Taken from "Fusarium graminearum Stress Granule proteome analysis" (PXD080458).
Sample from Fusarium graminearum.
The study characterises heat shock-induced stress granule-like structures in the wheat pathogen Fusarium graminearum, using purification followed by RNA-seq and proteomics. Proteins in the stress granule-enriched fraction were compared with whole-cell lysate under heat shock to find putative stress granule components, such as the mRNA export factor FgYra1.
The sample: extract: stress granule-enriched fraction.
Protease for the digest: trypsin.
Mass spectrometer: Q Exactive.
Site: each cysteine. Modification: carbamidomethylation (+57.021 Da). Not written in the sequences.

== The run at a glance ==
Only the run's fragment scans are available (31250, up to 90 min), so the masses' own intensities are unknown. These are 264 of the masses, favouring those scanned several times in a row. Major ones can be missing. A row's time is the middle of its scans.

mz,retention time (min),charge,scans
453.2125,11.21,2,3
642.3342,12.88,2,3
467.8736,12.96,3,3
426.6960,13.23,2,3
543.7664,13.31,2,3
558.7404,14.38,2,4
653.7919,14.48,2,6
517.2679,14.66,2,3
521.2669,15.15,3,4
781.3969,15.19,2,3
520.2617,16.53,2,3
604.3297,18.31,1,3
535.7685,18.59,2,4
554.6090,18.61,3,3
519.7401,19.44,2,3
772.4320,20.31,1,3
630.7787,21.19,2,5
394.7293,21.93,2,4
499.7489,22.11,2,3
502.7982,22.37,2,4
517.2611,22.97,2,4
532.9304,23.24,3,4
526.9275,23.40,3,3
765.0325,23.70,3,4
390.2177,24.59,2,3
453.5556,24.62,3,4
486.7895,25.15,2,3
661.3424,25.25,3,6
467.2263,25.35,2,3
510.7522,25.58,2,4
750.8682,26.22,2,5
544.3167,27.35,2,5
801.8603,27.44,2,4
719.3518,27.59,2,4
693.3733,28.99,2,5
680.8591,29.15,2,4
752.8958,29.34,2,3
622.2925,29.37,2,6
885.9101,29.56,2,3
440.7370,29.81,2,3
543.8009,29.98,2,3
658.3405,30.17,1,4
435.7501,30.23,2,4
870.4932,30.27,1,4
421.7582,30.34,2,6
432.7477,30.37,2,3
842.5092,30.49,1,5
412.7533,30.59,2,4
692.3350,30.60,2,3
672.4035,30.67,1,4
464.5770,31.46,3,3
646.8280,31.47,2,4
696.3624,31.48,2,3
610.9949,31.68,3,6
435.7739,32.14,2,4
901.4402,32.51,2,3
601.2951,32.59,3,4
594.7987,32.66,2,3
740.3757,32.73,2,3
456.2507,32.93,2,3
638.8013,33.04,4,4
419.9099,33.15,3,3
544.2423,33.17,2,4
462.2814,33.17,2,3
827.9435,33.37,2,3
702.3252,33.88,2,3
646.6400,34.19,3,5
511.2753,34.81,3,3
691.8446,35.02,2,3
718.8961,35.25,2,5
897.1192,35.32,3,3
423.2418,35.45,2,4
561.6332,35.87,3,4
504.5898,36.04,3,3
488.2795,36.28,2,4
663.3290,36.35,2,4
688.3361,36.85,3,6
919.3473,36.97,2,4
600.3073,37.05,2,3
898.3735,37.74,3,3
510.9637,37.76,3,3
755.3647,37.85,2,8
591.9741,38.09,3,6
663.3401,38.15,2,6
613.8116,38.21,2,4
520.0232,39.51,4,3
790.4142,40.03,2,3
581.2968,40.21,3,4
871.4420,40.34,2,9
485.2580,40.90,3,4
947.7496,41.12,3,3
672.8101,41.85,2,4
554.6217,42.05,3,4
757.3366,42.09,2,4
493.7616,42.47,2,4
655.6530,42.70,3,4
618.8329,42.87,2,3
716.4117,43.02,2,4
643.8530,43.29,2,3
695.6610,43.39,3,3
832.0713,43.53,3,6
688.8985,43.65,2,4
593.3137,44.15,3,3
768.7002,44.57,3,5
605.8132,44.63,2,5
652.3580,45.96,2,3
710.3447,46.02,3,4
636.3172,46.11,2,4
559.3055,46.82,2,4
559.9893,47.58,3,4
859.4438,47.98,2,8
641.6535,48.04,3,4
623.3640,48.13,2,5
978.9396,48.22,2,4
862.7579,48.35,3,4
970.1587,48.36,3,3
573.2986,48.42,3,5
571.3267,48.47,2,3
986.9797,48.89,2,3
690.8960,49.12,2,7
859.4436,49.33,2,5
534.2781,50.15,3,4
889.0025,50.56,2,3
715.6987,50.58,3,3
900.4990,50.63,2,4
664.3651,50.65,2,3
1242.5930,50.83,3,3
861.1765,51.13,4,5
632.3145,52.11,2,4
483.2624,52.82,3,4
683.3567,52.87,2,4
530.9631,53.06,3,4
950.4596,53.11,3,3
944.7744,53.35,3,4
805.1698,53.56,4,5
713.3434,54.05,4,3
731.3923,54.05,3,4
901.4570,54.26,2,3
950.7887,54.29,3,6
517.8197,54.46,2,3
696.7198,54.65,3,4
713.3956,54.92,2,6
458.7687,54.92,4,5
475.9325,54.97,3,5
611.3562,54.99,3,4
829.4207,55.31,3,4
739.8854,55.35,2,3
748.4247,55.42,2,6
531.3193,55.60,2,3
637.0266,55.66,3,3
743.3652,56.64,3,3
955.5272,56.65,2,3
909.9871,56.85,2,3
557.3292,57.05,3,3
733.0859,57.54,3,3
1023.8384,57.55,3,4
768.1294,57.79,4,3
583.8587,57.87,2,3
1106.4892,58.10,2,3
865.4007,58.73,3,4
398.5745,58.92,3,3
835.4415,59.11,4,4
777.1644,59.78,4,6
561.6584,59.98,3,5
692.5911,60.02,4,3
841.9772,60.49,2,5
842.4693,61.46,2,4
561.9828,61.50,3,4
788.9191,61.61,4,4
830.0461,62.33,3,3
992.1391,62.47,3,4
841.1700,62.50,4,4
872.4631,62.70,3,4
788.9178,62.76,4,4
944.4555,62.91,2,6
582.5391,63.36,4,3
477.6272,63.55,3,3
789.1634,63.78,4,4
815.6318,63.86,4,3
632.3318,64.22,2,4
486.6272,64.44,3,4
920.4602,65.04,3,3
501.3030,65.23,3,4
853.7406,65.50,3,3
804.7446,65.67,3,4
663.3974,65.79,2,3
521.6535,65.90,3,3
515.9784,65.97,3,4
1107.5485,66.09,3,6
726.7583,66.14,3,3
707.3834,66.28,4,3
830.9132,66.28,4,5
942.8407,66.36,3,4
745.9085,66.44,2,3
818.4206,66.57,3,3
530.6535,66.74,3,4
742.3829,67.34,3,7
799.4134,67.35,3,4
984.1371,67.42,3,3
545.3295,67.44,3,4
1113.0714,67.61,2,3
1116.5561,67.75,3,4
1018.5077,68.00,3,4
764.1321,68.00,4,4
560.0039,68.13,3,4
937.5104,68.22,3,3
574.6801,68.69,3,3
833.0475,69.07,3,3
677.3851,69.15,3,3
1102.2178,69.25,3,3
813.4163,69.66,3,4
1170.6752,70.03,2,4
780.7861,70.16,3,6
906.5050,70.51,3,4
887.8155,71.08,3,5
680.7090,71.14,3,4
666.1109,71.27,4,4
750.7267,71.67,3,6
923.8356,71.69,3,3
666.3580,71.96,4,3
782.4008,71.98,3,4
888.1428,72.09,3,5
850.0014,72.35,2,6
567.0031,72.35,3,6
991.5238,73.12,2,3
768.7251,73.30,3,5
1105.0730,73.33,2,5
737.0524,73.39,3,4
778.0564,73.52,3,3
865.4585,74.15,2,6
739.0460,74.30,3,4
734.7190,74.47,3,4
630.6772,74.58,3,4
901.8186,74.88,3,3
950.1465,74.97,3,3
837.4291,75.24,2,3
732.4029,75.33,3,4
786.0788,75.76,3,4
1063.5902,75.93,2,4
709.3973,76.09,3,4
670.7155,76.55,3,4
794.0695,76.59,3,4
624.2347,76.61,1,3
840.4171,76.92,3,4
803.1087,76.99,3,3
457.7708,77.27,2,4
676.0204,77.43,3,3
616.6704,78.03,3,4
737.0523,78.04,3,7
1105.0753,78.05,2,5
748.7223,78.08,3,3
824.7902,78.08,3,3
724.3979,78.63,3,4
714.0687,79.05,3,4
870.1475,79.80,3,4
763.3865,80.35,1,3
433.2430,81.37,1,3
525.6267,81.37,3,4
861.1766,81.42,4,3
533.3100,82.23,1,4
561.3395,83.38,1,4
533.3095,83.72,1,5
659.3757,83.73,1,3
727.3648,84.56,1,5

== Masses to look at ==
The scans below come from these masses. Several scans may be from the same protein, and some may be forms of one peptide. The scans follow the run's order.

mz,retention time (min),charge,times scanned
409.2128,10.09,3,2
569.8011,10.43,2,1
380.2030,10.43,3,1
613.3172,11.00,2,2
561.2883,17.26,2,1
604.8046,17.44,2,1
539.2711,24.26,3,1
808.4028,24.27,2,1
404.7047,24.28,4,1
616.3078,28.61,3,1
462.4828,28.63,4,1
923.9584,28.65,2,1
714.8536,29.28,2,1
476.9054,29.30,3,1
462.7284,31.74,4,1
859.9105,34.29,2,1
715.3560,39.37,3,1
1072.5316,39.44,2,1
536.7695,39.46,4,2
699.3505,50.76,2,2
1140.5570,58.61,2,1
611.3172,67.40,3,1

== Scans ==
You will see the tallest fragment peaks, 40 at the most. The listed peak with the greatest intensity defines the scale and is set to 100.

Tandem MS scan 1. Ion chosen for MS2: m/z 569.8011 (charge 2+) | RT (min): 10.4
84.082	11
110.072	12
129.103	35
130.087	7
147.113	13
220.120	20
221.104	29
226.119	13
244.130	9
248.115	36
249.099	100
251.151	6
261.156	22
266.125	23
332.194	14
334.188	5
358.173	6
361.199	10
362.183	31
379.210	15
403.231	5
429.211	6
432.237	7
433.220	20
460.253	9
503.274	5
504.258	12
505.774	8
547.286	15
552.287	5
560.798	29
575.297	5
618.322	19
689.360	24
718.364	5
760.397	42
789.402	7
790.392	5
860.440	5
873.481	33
Leading candidate: QHLAAASGAANK (prob. 99%)
Annotation: 84.082 Imm-K-NH3 | 110.072 Imm-H | 129.103 y_1-H2O | 130.087 y_1-NH3 | 147.113 y_1 | 244.130 y_2-NH3 | 248.115 b_2-H2O | 249.099 b_2-NH3 | 251.151 internal-HL | 261.156 y_2 | 266.125 b_2 | 332.194 y_3 | 361.199 b_3-H2O | 362.183 b_3-NH3 | 379.210 b_3 | 403.231 y_4 | 432.237 b_4-H2O | 433.220 b_4-NH3 | 460.253 y_5 | 503.274 b_5-H2O | 504.258 b_5-NH3 | 505.774 y_11^2 | 547.286 y_6 | 560.798 prec-H2O^2 | 575.297 b_6-NH3 | 618.322 y_7 | 689.360 y_8 | 718.364 b_8-H2O | 760.397 y_9 | 789.402 b_9-H2O | 790.392 b_9-NH3 | 860.440 b_10-H2O | 873.481 y_10

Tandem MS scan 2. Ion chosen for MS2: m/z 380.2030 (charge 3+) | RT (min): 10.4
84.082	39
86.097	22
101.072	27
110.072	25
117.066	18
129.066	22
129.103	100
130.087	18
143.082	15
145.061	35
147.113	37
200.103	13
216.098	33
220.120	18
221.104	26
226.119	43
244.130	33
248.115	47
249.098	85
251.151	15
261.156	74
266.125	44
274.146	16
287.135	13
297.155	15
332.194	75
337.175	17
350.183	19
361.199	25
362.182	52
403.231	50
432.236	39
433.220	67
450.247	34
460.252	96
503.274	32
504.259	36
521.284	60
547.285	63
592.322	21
The same neutral mass as scan 1, in a different charge state and at about the same time. The peaks in common include that scan's b_2, y_1, y_2, y_3, y_4, y_5 and y_6.
Leading candidate: QHLAAASGAANK (prob. 99%)
Annotation: 84.082 Imm-K-NH3 | 86.097 Imm-L/I | 101.072 a_1 | 110.072 Imm-H | 117.066 internal-SG-CO | 129.066 internal-GA | 129.103 y_1-H2O | 130.087 y_1-NH3 | 143.082 internal-AA | 145.061 internal-SG | 147.113 y_1 | 200.103 internal-GAA | 216.098 internal-ASG | 244.130 y_2-NH3 | 248.115 b_2-H2O | 249.098 b_2-NH3 | 251.151 internal-HL | 261.156 y_2 | 266.125 b_2 | 274.146 y_6^2 | 287.135 internal-AASG | 332.194 y_3 | 361.199 b_3-H2O | 362.182 b_3-NH3 | 403.231 y_4 | 432.236 b_4-H2O | 433.220 b_4-NH3 | 450.247 b_4 | 460.252 y_5 | 503.274 b_5-H2O | 504.259 b_5-NH3 | 521.284 b_5 | 547.285 y_6 | 592.322 b_6

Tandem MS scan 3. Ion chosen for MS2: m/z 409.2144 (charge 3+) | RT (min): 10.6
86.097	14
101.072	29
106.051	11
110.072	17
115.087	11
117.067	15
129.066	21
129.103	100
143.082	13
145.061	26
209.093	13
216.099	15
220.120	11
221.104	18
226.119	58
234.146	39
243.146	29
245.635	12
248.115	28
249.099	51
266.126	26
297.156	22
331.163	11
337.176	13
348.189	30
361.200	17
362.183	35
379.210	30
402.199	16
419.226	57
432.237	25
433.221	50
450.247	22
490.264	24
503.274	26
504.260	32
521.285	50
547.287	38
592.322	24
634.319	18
Compared with scan 1, this peptide measures about 87.03 Da heavier. Shared peaks include that scan's b_2 and b_3. Shifted by that mass: that scan's y_1 to 234.146 (y_2 here), y_2 to 348.189 (y_3 here), y_3 to 419.226 (y_4 here), y_4 to 490.264 (y_5 here), y_5 to 547.287 (y_6 here).
Leading candidate: QHLAAASGAANKS (prob. 99%)
Annotation: 86.097 Imm-L/I | 101.072 a_1 | 106.051 y_1 | 110.072 Imm-H | 115.087 internal-AA-CO | 117.067 internal-SG-CO | 129.066 internal-GA | 143.082 internal-AA | 145.061 internal-SG | 216.099 internal-ASG | 234.146 y_2 | 243.146 internal-NK | 245.635 y_5^2 | 248.115 b_2-H2O | 249.099 b_2-NH3 | 266.126 b_2 | 331.163 y_3-NH3 | 348.189 y_3 | 361.200 b_3-H2O | 362.183 b_3-NH3 | 379.210 b_3 | 402.199 y_4-NH3 | 419.226 y_4 | 432.237 b_4-H2O | 433.221 b_4-NH3 | 450.247 b_4 | 490.264 y_5 | 503.274 b_5-H2O | 504.260 b_5-NH3 | 521.285 b_5 | 547.287 y_6 | 592.322 b_6 | 634.319 y_7

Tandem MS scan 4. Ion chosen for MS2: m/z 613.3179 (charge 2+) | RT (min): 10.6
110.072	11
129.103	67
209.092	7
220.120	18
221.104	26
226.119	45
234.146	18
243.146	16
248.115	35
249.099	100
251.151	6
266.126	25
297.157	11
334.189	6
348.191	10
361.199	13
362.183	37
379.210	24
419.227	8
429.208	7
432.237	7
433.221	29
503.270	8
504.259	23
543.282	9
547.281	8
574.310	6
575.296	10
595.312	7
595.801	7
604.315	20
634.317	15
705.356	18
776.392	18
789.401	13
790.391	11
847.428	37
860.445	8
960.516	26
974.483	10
Same neutral mass as scan 3, at another charge and at about the same time. Shared peaks include scan 3's b_2, b_3, y_2, y_3, y_4, y_6 and y_7.
Leading candidate: QHLAAASGAANKS (prob. 99%)
Annotation: 110.072 Imm-H | 234.146 y_2 | 243.146 internal-NK | 248.115 b_2-H2O | 249.099 b_2-NH3 | 251.151 internal-HL | 266.126 b_2 | 348.191 y_3 | 361.199 b_3-H2O | 362.183 b_3-NH3 | 379.210 b_3 | 419.227 y_4 | 432.237 b_4-H2O | 433.221 b_4-NH3 | 503.270 b_5-H2O | 504.259 b_5-NH3 | 547.281 y_6 | 574.310 b_6-H2O | 575.296 b_6-NH3 | 604.315 prec-H2O^2 | 634.317 y_7 | 705.356 y_8 | 776.392 y_9 | 789.401 b_9-H2O | 790.391 b_9-NH3 | 847.428 y_10 | 860.445 b_10-H2O | 960.516 y_11 | 974.483 b_11-H2O

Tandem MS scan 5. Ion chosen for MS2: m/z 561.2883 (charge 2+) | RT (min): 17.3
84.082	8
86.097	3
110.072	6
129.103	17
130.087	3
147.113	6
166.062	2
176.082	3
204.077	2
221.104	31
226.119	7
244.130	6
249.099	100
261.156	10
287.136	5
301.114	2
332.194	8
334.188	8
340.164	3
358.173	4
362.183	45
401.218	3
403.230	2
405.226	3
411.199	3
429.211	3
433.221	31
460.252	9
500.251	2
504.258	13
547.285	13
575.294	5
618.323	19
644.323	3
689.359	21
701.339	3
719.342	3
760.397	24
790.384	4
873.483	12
Relative to scan 2, this peptide measures about 17.03 Da lighter. Shared peaks include scan 2's y_1, y_2, y_3, y_4, y_5 and y_6. Moved by the same mass: scan 2's b_2 to 249.099, b_4 to 433.221, b_5 to 504.258, b_6 to 575.294.
Leading candidate: [-17.0265]-QHLAAASGAANK (prob. 99%)
Annotation: 84.082 Imm-K-NH3 | 86.097 Imm-L/I | 110.072 Imm-H | 129.103 y_1-H2O | 130.087 y_1-NH3 | 147.113 y_1 | 221.104 a_2 | 244.130 y_2-NH3 | 249.099 b_2 | 261.156 y_2 | 287.136 internal-AASG | 332.194 y_3 | 334.188 a_3 | 362.183 b_3 | 403.230 y_4 | 405.226 a_4 | 433.221 b_4 | 460.252 y_5 | 504.258 b_5 | 547.285 y_6 | 575.294 b_6 | 618.323 y_7 | 689.359 y_8 | 701.339 b_8-H2O | 719.342 b_8 | 760.397 y_9 | 790.384 b_9 | 873.483 y_10

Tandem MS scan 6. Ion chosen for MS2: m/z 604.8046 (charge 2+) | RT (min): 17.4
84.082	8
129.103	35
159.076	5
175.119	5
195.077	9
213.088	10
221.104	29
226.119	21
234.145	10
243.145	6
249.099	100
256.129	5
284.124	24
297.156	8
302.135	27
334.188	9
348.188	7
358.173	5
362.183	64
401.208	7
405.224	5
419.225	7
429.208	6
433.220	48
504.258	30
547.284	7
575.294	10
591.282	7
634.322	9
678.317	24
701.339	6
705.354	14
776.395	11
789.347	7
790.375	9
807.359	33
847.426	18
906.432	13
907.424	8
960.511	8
Against scan 4, the neutral mass is about 17.03 Da lighter. Shared peaks include scan 4's y_3, y_4, y_6, y_7, y_8, y_9, y_10 and y_11. Moved by the same mass: scan 4's b_2 to 249.099, b_3 to 362.183.
Leading candidate: [-17.0265]-QHLAAASGAANKS (prob. 99%)
Annotation: 84.082 Imm-K-NH3 | 159.076 internal-AS | 221.104 a_2 | 234.145 y_2 | 243.145 internal-NK | 249.099 b_2 | 334.188 a_3 | 348.188 y_3 | 362.183 b_3 | 405.224 a_4 | 419.225 y_4 | 433.220 b_4 | 504.258 b_5 | 547.284 y_6 | 575.294 b_6 | 634.322 y_7 | 701.339 b_8-H2O | 705.354 y_8 | 776.395 y_9 | 847.426 y_10 | 960.511 y_11

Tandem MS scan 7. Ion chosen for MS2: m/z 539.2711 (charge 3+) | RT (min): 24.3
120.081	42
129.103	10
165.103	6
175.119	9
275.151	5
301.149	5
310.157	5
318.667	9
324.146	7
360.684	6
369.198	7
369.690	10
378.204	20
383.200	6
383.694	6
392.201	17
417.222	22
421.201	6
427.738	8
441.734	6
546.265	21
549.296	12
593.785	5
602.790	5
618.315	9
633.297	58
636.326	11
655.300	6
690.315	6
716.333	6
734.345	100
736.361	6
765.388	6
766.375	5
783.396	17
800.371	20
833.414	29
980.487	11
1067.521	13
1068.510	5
Leading candidate: KPWHSFVTSENQR (prob. 99%)
Annotation: 120.081 Imm-F | 175.119 y_1 | 275.151 b_4^2 | 310.157 b_5-NH3^2 | 318.667 b_5^2 | 324.146 internal-WH | 383.200 b_6-H2O^2 | 392.201 b_6^2 | 417.222 y_3 | 421.201 internal-PWH | 441.734 b_7^2 | 546.265 y_4 | 549.296 b_4 | 593.785 y_10-H2O^2 | 602.790 y_10^2 | 618.315 b_5-H2O | 633.297 y_5 | 636.326 b_5 | 655.300 internal-PWHSF | 716.333 y_6-H2O | 734.345 y_6 | 765.388 b_6-H2O | 766.375 b_6-NH3 | 783.396 b_6 | 833.414 y_7 | 980.487 y_8 | 1067.521 y_9

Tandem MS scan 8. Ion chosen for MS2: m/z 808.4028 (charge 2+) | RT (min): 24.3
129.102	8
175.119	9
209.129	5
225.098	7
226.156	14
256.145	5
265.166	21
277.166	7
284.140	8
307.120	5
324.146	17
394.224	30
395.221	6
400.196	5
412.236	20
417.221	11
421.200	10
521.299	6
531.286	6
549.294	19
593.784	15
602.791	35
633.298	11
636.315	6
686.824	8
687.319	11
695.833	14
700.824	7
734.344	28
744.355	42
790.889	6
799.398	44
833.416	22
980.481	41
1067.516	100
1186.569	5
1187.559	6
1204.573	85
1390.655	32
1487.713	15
Same neutral mass as scan 7, at another charge and at about the same time. The peaks in common include that scan's y_1, y_3, y_5, y_6, y_7, y_8, y_9 and y_10^2.
Leading candidate: KPWHSFVTSENQR (prob. 99%)
Annotation: 175.119 y_1 | 209.129 b_2-NH3 | 225.098 internal-HS | 226.156 b_2 | 256.145 internal-PW-CO | 284.140 internal-PW | 324.146 internal-WH | 394.224 b_3-H2O | 400.196 y_3-NH3 | 412.236 b_3 | 417.221 y_3 | 421.200 internal-PWH | 521.299 a_4 | 531.286 b_4-H2O | 549.294 b_4 | 593.784 y_10-H2O^2 | 602.791 y_10^2 | 633.298 y_5 | 686.824 y_11-H2O^2 | 687.319 y_11-NH3^2 | 695.833 y_11^2 | 734.344 y_6 | 744.355 y_12^2 | 799.398 prec-H2O^2 | 833.416 y_7 | 980.481 y_8 | 1067.516 y_9 | 1186.569 y_10-H2O | 1204.573 y_10 | 1390.655 y_11 | 1487.713 y_12

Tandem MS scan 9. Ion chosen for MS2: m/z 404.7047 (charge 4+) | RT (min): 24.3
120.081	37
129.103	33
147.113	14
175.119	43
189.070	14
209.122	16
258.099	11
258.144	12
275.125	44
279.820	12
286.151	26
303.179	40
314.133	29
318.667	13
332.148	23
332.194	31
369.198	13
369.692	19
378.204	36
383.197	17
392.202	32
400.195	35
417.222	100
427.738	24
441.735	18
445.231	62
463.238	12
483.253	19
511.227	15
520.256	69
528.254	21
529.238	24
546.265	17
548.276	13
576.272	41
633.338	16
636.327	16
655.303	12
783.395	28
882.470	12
Same neutral mass as scan 7, in a different charge state and at about the same time. Recurring here: scan 7's b_5, b_5^2, b_6, b_6^2, b_7^2, y_1, y_3 and y_4.
Leading candidate: KPWHSFVTSENQR (prob. 99%)
Annotation: 120.081 Imm-F | 175.119 y_1 | 286.151 y_2-NH3 | 303.179 y_2 | 318.667 b_5^2 | 383.197 b_6-H2O^2 | 392.202 b_6^2 | 417.222 y_3 | 441.735 b_7^2 | 483.253 b_8-H2O^2 | 528.254 y_4-H2O | 529.238 y_4-NH3 | 546.265 y_4 | 636.327 b_5 | 655.303 internal-PWHSF | 783.395 b_6 | 882.470 b_7
Probably co-isolated: HHGIMIGMGQK (3+, m/z 403.54): 147.113 y_1 | 275.125 b_2 | 332.148 b_3 | 332.194 y_3 | 445.231 b_4 | 463.238 y_4 | 520.256 y_5 | 576.272 b_5 | 633.338 y_6

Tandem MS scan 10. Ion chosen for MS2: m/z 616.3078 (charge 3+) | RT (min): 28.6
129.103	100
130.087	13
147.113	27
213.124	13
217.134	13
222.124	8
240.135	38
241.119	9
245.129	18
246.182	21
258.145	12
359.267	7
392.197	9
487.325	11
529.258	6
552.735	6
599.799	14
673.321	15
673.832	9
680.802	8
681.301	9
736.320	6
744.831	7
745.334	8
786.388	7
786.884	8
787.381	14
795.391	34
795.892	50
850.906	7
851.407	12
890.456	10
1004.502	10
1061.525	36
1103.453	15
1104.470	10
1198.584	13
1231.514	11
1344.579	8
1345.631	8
Leading candidate: KEPFFHGNSNSDQLVK (prob. 99%)
Annotation: 129.103 y_1-H2O | 130.087 y_1-NH3 | 147.113 y_1 | 217.134 internal-PF-CO | 240.135 b_2-H2O | 241.119 b_2-NH3 | 245.129 internal-PF | 246.182 y_2 | 258.145 b_2 | 359.267 y_3 | 392.197 internal-PFF | 487.325 y_4 | 529.258 internal-PFFH | 599.799 y_11^2 | 680.802 b_12^2 | 681.301 b_12^2 iso1 | 736.320 b_13-NH3^2 | 744.831 b_13^2 | 745.334 b_13^2 iso1 | 786.388 b_6 | 786.884 y_14-NH3^2 | 787.381 y_14-NH3^2 iso1 | 795.391 y_14^2 | 795.892 y_14^2 iso1 | 850.906 b_15^2 | 851.407 b_15^2 iso1 | 890.456 y_8 | 1004.502 y_9 | 1061.525 y_10 | 1198.584 y_11

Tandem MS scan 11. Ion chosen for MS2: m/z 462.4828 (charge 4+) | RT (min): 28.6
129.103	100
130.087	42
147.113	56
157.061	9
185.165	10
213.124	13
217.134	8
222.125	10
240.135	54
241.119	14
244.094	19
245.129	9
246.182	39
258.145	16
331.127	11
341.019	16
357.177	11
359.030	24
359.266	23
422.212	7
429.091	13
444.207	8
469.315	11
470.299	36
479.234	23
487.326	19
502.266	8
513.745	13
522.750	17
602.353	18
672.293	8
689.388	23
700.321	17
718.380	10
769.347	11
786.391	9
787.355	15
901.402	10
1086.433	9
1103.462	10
The same neutral mass as scan 10, at another charge and at about the same time. Shared peaks include that scan's b_2, b_6, y_1, y_2, y_3 and y_4.
Leading candidate: KEPFFHGNSNSDQLVK (prob. 99%)
Annotation: 129.103 y_1-H2O | 130.087 y_1-NH3 | 147.113 y_1 | 217.134 internal-PF-CO | 240.135 b_2-H2O | 241.119 b_2-NH3 | 244.094 internal-DQ | 245.129 internal-PF | 246.182 y_2 | 258.145 b_2 | 331.127 internal-SDQ | 357.177 internal-DQL | 359.266 y_3 | 422.212 b_7^2 | 444.207 internal-SDQL | 469.315 y_4-H2O | 470.299 y_4-NH3 | 479.234 b_8^2 | 487.326 y_4 | 502.266 b_4 | 513.745 b_9-H2O^2 | 522.750 b_9^2 | 602.353 y_5 | 672.293 b_12-NH3^2 | 689.388 y_6 | 700.321 internal-PFFHGN | 786.391 b_6

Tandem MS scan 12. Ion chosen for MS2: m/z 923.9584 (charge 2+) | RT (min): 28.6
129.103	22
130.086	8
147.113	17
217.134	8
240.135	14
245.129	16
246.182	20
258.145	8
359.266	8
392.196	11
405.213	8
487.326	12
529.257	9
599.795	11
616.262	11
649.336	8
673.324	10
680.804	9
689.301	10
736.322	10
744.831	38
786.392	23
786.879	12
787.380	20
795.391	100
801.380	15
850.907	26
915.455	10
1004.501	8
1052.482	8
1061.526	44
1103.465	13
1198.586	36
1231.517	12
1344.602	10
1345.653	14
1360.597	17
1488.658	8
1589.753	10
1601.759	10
Same neutral mass as scan 11, in a different charge state and at about the same time. The peaks in common include scan 11's b_2, b_6, y_1, y_2, y_3 and y_4.
Leading candidate: KEPFFHGNSNSDQLVK (prob. 99%)
Annotation: 129.103 y_1-H2O | 130.086 y_1-NH3 | 147.113 y_1 | 217.134 internal-PF-CO | 240.135 b_2-H2O | 245.129 internal-PF | 246.182 y_2 | 258.145 b_2 | 359.266 y_3 | 392.196 internal-PFF | 487.326 y_4 | 529.257 internal-PFFH | 599.795 y_11^2 | 649.336 b_5 | 673.324 y_12^2 | 680.804 b_12^2 | 736.322 b_13-NH3^2 | 744.831 b_13^2 | 786.392 b_6 | 786.879 y_14-NH3^2 | 787.380 y_14-NH3^2 iso1 | 795.391 y_14^2 | 801.380 b_14^2 | 850.907 b_15^2 | 915.455 prec-NH3^2 | 1004.501 y_9 | 1061.526 y_10 | 1198.586 y_11 | 1345.653 y_12 | 1360.597 b_12 | 1488.658 b_13

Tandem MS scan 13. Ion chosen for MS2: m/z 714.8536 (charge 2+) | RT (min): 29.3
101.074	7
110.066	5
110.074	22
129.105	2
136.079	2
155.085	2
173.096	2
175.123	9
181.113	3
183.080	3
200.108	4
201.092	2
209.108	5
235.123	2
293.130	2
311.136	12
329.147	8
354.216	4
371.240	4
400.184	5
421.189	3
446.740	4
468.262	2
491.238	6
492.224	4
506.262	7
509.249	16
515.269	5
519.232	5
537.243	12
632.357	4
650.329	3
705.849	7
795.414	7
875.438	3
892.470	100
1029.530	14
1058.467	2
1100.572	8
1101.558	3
Leading candidate: EAQAHPYFNPVR (prob. 99%)
Annotation: 311.136 b_3-H2O | 329.147 b_3 | 354.216 y_3-NH3 | 371.240 y_3 | 400.184 b_4 | 446.740 y_7^2 | 468.262 y_4-NH3 | 509.249 a_5 | 515.269 y_8^2 | 519.232 b_5-H2O | 537.243 b_5 | 632.357 y_5 | 650.329 y_11^2 | 705.849 prec-H2O^2 | 795.414 y_6 | 875.438 y_7-NH3 | 892.470 y_7 | 1029.530 y_8 | 1058.467 b_9 | 1100.572 y_9

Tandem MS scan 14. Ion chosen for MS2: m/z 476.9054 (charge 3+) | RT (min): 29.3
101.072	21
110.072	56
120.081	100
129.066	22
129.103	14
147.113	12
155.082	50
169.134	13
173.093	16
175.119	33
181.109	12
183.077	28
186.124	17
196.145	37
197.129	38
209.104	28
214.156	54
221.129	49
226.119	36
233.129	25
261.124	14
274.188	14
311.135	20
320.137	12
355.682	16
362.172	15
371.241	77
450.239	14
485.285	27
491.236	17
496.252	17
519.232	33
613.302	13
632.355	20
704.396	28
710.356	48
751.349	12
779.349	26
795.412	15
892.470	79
The same neutral mass as scan 13, at another charge and at about the same time. Recurring here: scan 13's y_3, y_5, y_6 and y_7.
Leading candidate: EAQAHPYFNPVR (prob. 99%)
Annotation: 101.072 Imm-Q | 110.072 Imm-H | 120.081 Imm-F | 169.134 internal-PV-CO | 173.093 a_2 | 175.119 y_1 | 181.109 internal-AH-CO | 183.077 b_2-H2O | 186.124 y_3^2 | 197.129 internal-PV | 209.104 internal-AH | 233.129 internal-PY-CO | 261.124 internal-PY | 274.188 y_2 | 311.135 b_3-H2O | 371.241 y_3 | 485.285 y_4 | 519.232 b_5-H2O | 632.355 y_5 | 779.349 b_7-H2O | 795.412 y_6 | 892.470 y_7

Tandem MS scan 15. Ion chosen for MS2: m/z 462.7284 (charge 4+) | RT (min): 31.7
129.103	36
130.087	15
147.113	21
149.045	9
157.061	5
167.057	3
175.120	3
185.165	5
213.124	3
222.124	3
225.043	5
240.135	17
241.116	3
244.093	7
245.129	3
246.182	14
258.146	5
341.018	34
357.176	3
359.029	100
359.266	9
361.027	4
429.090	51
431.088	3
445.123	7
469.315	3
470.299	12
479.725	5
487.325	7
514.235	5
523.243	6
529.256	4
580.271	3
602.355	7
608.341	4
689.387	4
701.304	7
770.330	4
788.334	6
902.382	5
Relative to scan 12, this peptide measures about 0.98 Da heavier. Recurring here: that scan's b_2, y_1, y_2, y_3 and y_4.
Leading candidate: KEPFFHGN[+0.9840]SNSDQLVK (prob. 85%)
Annotation: 129.103 y_1-H2O | 130.087 y_1-NH3 | 147.113 y_1 | 240.135 b_2-H2O | 241.116 b_2-NH3 | 246.182 y_2 | 258.146 b_2 | 357.176 internal-DQL | 359.266 y_3 | 469.315 y_4-H2O | 470.299 y_4-NH3 | 479.725 b_8^2 | 487.325 y_4 | 514.235 b_9-H2O^2 | 523.243 b_9^2 | 529.256 internal-PFFH | 580.271 b_10^2 | 602.355 y_5 | 689.387 y_6 | 701.304 internal-PFFHGN[+0.9840]

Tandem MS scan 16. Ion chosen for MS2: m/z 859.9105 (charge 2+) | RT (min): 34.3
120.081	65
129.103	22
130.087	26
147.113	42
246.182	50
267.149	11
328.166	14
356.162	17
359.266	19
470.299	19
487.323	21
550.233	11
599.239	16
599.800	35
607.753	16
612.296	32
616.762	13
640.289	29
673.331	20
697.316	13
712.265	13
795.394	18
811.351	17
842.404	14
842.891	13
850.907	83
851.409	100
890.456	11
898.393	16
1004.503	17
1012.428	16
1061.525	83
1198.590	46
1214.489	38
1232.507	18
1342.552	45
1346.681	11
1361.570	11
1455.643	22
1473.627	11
Relative to scan 10, this peptide measures about 128.10 Da lighter. Shared peaks include scan 10's y_3, y_4, y_8, y_9, y_10, y_11, y_11^2 and y_14^2. Moved by the same mass, divided by the ion's charge: scan 10's b_12^2 to 616.762 (b_11^2 here).
Leading candidate: EPFFHGNSNSDQLVK (prob. 99%)
Annotation: 120.081 Imm-F | 129.103 y_1-H2O | 130.087 y_1-NH3 | 147.113 y_1 | 246.182 y_2 | 356.162 b_3-H2O | 359.266 y_3 | 470.299 y_4-NH3 | 487.323 y_4 | 550.233 b_10-H2O^2 | 599.800 y_11^2 | 607.753 b_11-H2O^2 | 616.762 b_11^2 | 640.289 b_5-H2O | 673.331 y_12^2 | 697.316 b_6-H2O | 795.394 y_14^2 | 811.351 b_7-H2O | 850.907 prec-H2O^2 | 851.409 prec-NH3^2 | 890.456 y_8 | 898.393 b_8-H2O | 1004.503 y_9 | 1012.428 b_9-H2O | 1061.525 y_10 | 1198.590 y_11 | 1214.489 b_11-H2O | 1232.507 b_11 | 1342.552 b_12-H2O | 1455.643 b_13-H2O | 1473.627 b_13

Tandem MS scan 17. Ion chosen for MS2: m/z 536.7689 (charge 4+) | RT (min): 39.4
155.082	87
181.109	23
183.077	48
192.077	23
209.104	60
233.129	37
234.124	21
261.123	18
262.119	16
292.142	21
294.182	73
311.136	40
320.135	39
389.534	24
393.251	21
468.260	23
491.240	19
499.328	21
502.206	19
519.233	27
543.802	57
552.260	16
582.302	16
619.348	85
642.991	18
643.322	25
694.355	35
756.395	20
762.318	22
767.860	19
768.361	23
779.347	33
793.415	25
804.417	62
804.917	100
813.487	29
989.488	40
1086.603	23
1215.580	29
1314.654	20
Leading candidate: EAQAHPYFNPVRDPEVFK (prob. 90%)
Annotation: 183.077 b_2-H2O | 294.182 y_2 | 311.136 b_3-H2O | 393.251 y_3 | 468.260 internal-PVRD | 519.233 b_5-H2O | 543.802 y_9^2 | 582.302 y_14^3 | 619.348 y_5 | 694.355 internal-PVRDPE | 779.347 b_7-H2O | 804.417 y_13^2 | 804.917 y_13^2 iso1 | 1086.603 y_9

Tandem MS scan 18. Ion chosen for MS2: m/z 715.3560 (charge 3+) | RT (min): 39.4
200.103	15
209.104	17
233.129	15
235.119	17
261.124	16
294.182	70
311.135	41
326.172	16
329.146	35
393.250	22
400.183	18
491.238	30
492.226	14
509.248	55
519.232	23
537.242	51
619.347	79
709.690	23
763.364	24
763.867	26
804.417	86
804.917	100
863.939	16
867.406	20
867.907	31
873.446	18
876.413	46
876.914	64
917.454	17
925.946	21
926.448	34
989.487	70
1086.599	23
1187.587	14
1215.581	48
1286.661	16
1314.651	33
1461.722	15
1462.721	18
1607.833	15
The same neutral mass as scan 17, at another charge and at about the same time. The peaks in common include scan 17's y_2, y_3, y_5, y_9 and y_13^2.
Leading candidate: EAQAHPYFNPVRDPEVFK (prob. 90%)
Annotation: 200.103 internal-AQ | 209.104 internal-AH | 233.129 internal-PY-CO | 235.119 internal-HP | 261.124 internal-PY | 294.182 y_2 | 311.135 b_3-H2O | 326.172 internal-PEV | 329.146 b_3 | 393.250 y_3 | 400.183 b_4 | 509.248 a_5 | 519.232 b_5-H2O | 537.242 b_5 | 619.347 y_5 | 709.690 prec-NH3^3 | 763.364 b_13^2 | 763.867 b_13^2 iso1 | 804.417 y_13^2 | 804.917 y_13^2 iso1 | 863.939 y_14-H2O^2 | 867.406 b_15-H2O^2 | 867.907 b_15-H2O^2 iso1 | 873.446 y_7-NH3 | 876.413 b_15^2 | 876.914 b_15^2 iso1 | 925.946 b_16^2 | 926.448 b_16^2 iso1 | 1086.599 y_9 | 1607.833 y_13

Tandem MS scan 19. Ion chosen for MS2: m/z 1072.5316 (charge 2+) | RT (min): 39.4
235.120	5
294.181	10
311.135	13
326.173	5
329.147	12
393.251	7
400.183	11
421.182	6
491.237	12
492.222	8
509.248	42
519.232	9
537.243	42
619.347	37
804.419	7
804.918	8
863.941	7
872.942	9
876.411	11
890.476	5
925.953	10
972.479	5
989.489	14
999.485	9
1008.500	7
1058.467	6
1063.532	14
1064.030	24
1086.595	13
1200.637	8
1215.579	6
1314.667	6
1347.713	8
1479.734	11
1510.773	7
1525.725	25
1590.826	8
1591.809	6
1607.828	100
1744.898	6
The same neutral mass as scan 17, at another charge and at about the same time. Recurring here: scan 17's y_2, y_3, y_5, y_9 and y_13^2.
Leading candidate: EAQAHPYFNPVRDPEVFK (prob. 99%)
Annotation: 235.120 internal-HP | 294.181 y_2 | 311.135 b_3-H2O | 326.173 internal-PEV | 329.147 b_3 | 393.251 y_3 | 400.183 b_4 | 509.248 a_5 | 519.232 b_5-H2O | 537.243 b_5 | 619.347 y_5 | 804.419 y_13^2 | 804.918 y_13^2 iso1 | 863.941 y_14-H2O^2 | 872.942 y_14^2 | 876.411 b_15^2 | 890.476 y_7 | 925.953 b_16^2 | 999.485 b_17^2 | 1058.467 b_9 | 1063.532 prec-H2O^2 | 1064.030 prec-NH3^2 | 1086.595 y_9 | 1200.637 y_10 | 1347.713 y_11 | 1510.773 y_12 | 1525.725 b_13 | 1607.828 y_13 | 1744.898 y_14

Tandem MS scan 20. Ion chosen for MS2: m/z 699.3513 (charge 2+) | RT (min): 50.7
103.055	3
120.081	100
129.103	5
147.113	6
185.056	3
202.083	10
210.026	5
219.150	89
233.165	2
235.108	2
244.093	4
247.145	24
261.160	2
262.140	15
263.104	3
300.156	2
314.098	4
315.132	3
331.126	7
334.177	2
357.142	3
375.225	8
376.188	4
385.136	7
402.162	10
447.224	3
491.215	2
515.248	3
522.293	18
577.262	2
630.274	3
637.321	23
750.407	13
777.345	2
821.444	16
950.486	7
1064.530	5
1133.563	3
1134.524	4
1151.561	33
Leading candidate: FVSNEAIDFLDK (prob. 99%)
Annotation: 120.081 Imm-F | 129.103 y_1-H2O | 147.113 y_1 | 202.083 internal-SN | 219.150 a_2 | 233.165 internal-FL-CO | 235.108 internal-DF-CO | 244.093 internal-NE | 247.145 b_2 | 261.160 internal-FL | 262.140 y_2 | 263.104 internal-DF | 300.156 internal-AID | 315.132 internal-NEA | 331.126 internal-SNE | 334.177 b_3 | 375.225 y_3 | 376.188 internal-IDF | 402.162 internal-SNEA | 447.224 internal-AIDF | 491.215 internal-DFLD | 522.293 y_4 | 577.262 b_5 | 637.321 y_5 | 750.407 y_6 | 821.444 y_7 | 950.486 y_8 | 1064.530 y_9 | 1151.561 y_10

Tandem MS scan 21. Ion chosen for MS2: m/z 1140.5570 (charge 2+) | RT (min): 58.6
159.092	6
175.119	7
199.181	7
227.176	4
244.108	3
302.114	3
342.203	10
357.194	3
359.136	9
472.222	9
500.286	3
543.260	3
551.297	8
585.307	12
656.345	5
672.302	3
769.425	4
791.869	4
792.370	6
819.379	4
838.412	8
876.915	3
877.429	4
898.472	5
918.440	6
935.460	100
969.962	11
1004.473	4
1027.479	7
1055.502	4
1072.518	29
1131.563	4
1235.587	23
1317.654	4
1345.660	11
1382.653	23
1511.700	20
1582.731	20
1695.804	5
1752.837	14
Leading candidate: LIDWGLAEFYHPGTEYNVR (prob. 99%)
Annotation: 159.092 Imm-W | 175.119 y_1 | 199.181 a_2 | 227.176 b_2 | 244.108 internal-WG | 302.114 internal-DW | 342.203 b_3 | 357.194 internal-WGL | 359.136 internal-DWG | 472.222 internal-IDWG | 551.297 y_4 | 585.307 b_5 | 769.425 b_7 | 791.869 y_13^2 | 792.370 y_13^2 iso1 | 838.412 y_7 | 876.915 y_15^2 | 898.472 b_8 | 918.440 y_8-NH3 | 935.460 y_8 | 969.962 y_16^2 | 1027.479 y_17^2 | 1072.518 y_9 | 1131.563 prec-H2O^2 | 1235.587 y_10 | 1345.660 b_11 | 1382.653 y_11 | 1511.700 y_12 | 1582.731 y_13 | 1695.804 y_14 | 1752.837 y_15

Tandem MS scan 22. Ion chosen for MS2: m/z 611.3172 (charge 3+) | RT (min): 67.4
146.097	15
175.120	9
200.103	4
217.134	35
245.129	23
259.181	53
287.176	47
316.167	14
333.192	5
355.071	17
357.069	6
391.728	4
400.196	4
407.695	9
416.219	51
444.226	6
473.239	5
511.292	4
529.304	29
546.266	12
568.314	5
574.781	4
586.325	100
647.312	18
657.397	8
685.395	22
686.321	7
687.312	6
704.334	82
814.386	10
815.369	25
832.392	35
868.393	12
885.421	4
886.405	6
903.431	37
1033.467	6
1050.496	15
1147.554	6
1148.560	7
Leading candidate: unknown

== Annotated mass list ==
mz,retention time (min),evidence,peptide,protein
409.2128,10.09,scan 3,QHLAAASGAANKS,Casein kinase II subunit alpha (A0A2H3HQ37)
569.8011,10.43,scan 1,QHLAAASGAANK,Casein kinase II subunit alpha (A0A2H3HQ37)
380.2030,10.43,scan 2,QHLAAASGAANK,Casein kinase II subunit alpha (A0A2H3HQ37)
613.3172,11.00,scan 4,QHLAAASGAANKS,Casein kinase II subunit alpha (A0A2H3HQ37)
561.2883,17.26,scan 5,[-17.0265]-QHLAAASGAANK,Casein kinase II subunit alpha (A0A2H3HQ37)
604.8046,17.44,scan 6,[-17.0265]-QHLAAASGAANKS,Casein kinase II subunit alpha (A0A2H3HQ37)
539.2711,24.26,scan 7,KPWHSFVTSENQR,Casein kinase II subunit alpha (A0A2H3HQ37)
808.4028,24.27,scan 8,KPWHSFVTSENQR,Casein kinase II subunit alpha (A0A2H3HQ37)
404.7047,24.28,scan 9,KPWHSFVTSENQR,Casein kinase II subunit alpha (A0A2H3HQ37)
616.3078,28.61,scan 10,KEPFFHGNSNSDQLVK,Casein kinase II subunit alpha (A0A2H3HQ37)
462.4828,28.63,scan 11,KEPFFHGNSNSDQLVK,Casein kinase II subunit alpha (A0A2H3HQ37)
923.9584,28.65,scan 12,KEPFFHGNSNSDQLVK,Casein kinase II subunit alpha (A0A2H3HQ37)
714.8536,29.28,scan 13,EAQAHPYFNPVR,Casein kinase II subunit alpha (A0A2H3HQ37)
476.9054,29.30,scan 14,EAQAHPYFNPVR,Casein kinase II subunit alpha (A0A2H3HQ37)
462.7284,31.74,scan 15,KEPFFHGN[+0.9840]SNSDQLVK,Casein kinase II subunit alpha (A0A2H3HQ37)
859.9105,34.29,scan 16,EPFFHGNSNSDQLVK,Casein kinase II subunit alpha (A0A2H3HQ37)
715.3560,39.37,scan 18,EAQAHPYFNPVRDPEVFK,Casein kinase II subunit alpha (A0A2H3HQ37)
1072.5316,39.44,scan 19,EAQAHPYFNPVRDPEVFK,Casein kinase II subunit alpha (A0A2H3HQ37)
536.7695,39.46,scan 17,EAQAHPYFNPVRDPEVFK,Casein kinase II subunit alpha (A0A2H3HQ37)
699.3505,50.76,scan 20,FVSNEAIDFLDK,Casein kinase II subunit alpha (A0A2H3HQ37)
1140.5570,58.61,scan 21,LIDWGLAEFYHPGTEYNVR,Casein kinase II subunit alpha (A0A2H3HQ37)
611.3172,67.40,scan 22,unassigned,-

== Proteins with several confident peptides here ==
- Scans 1, 2, 3, 4, 5, 6, 7, 8, 9, 10, 11, 12, 13, 14, 15, 16, 17, 18, 19, 20 and 21: 9 peptides of Casein kinase II subunit alpha (MDCFG202_LOCUS496246, A0A2H3HQ37, Gibberella zeae). These scans cover residues 166-184, 222-237, 272-296 and 310-340 of its 340 residues.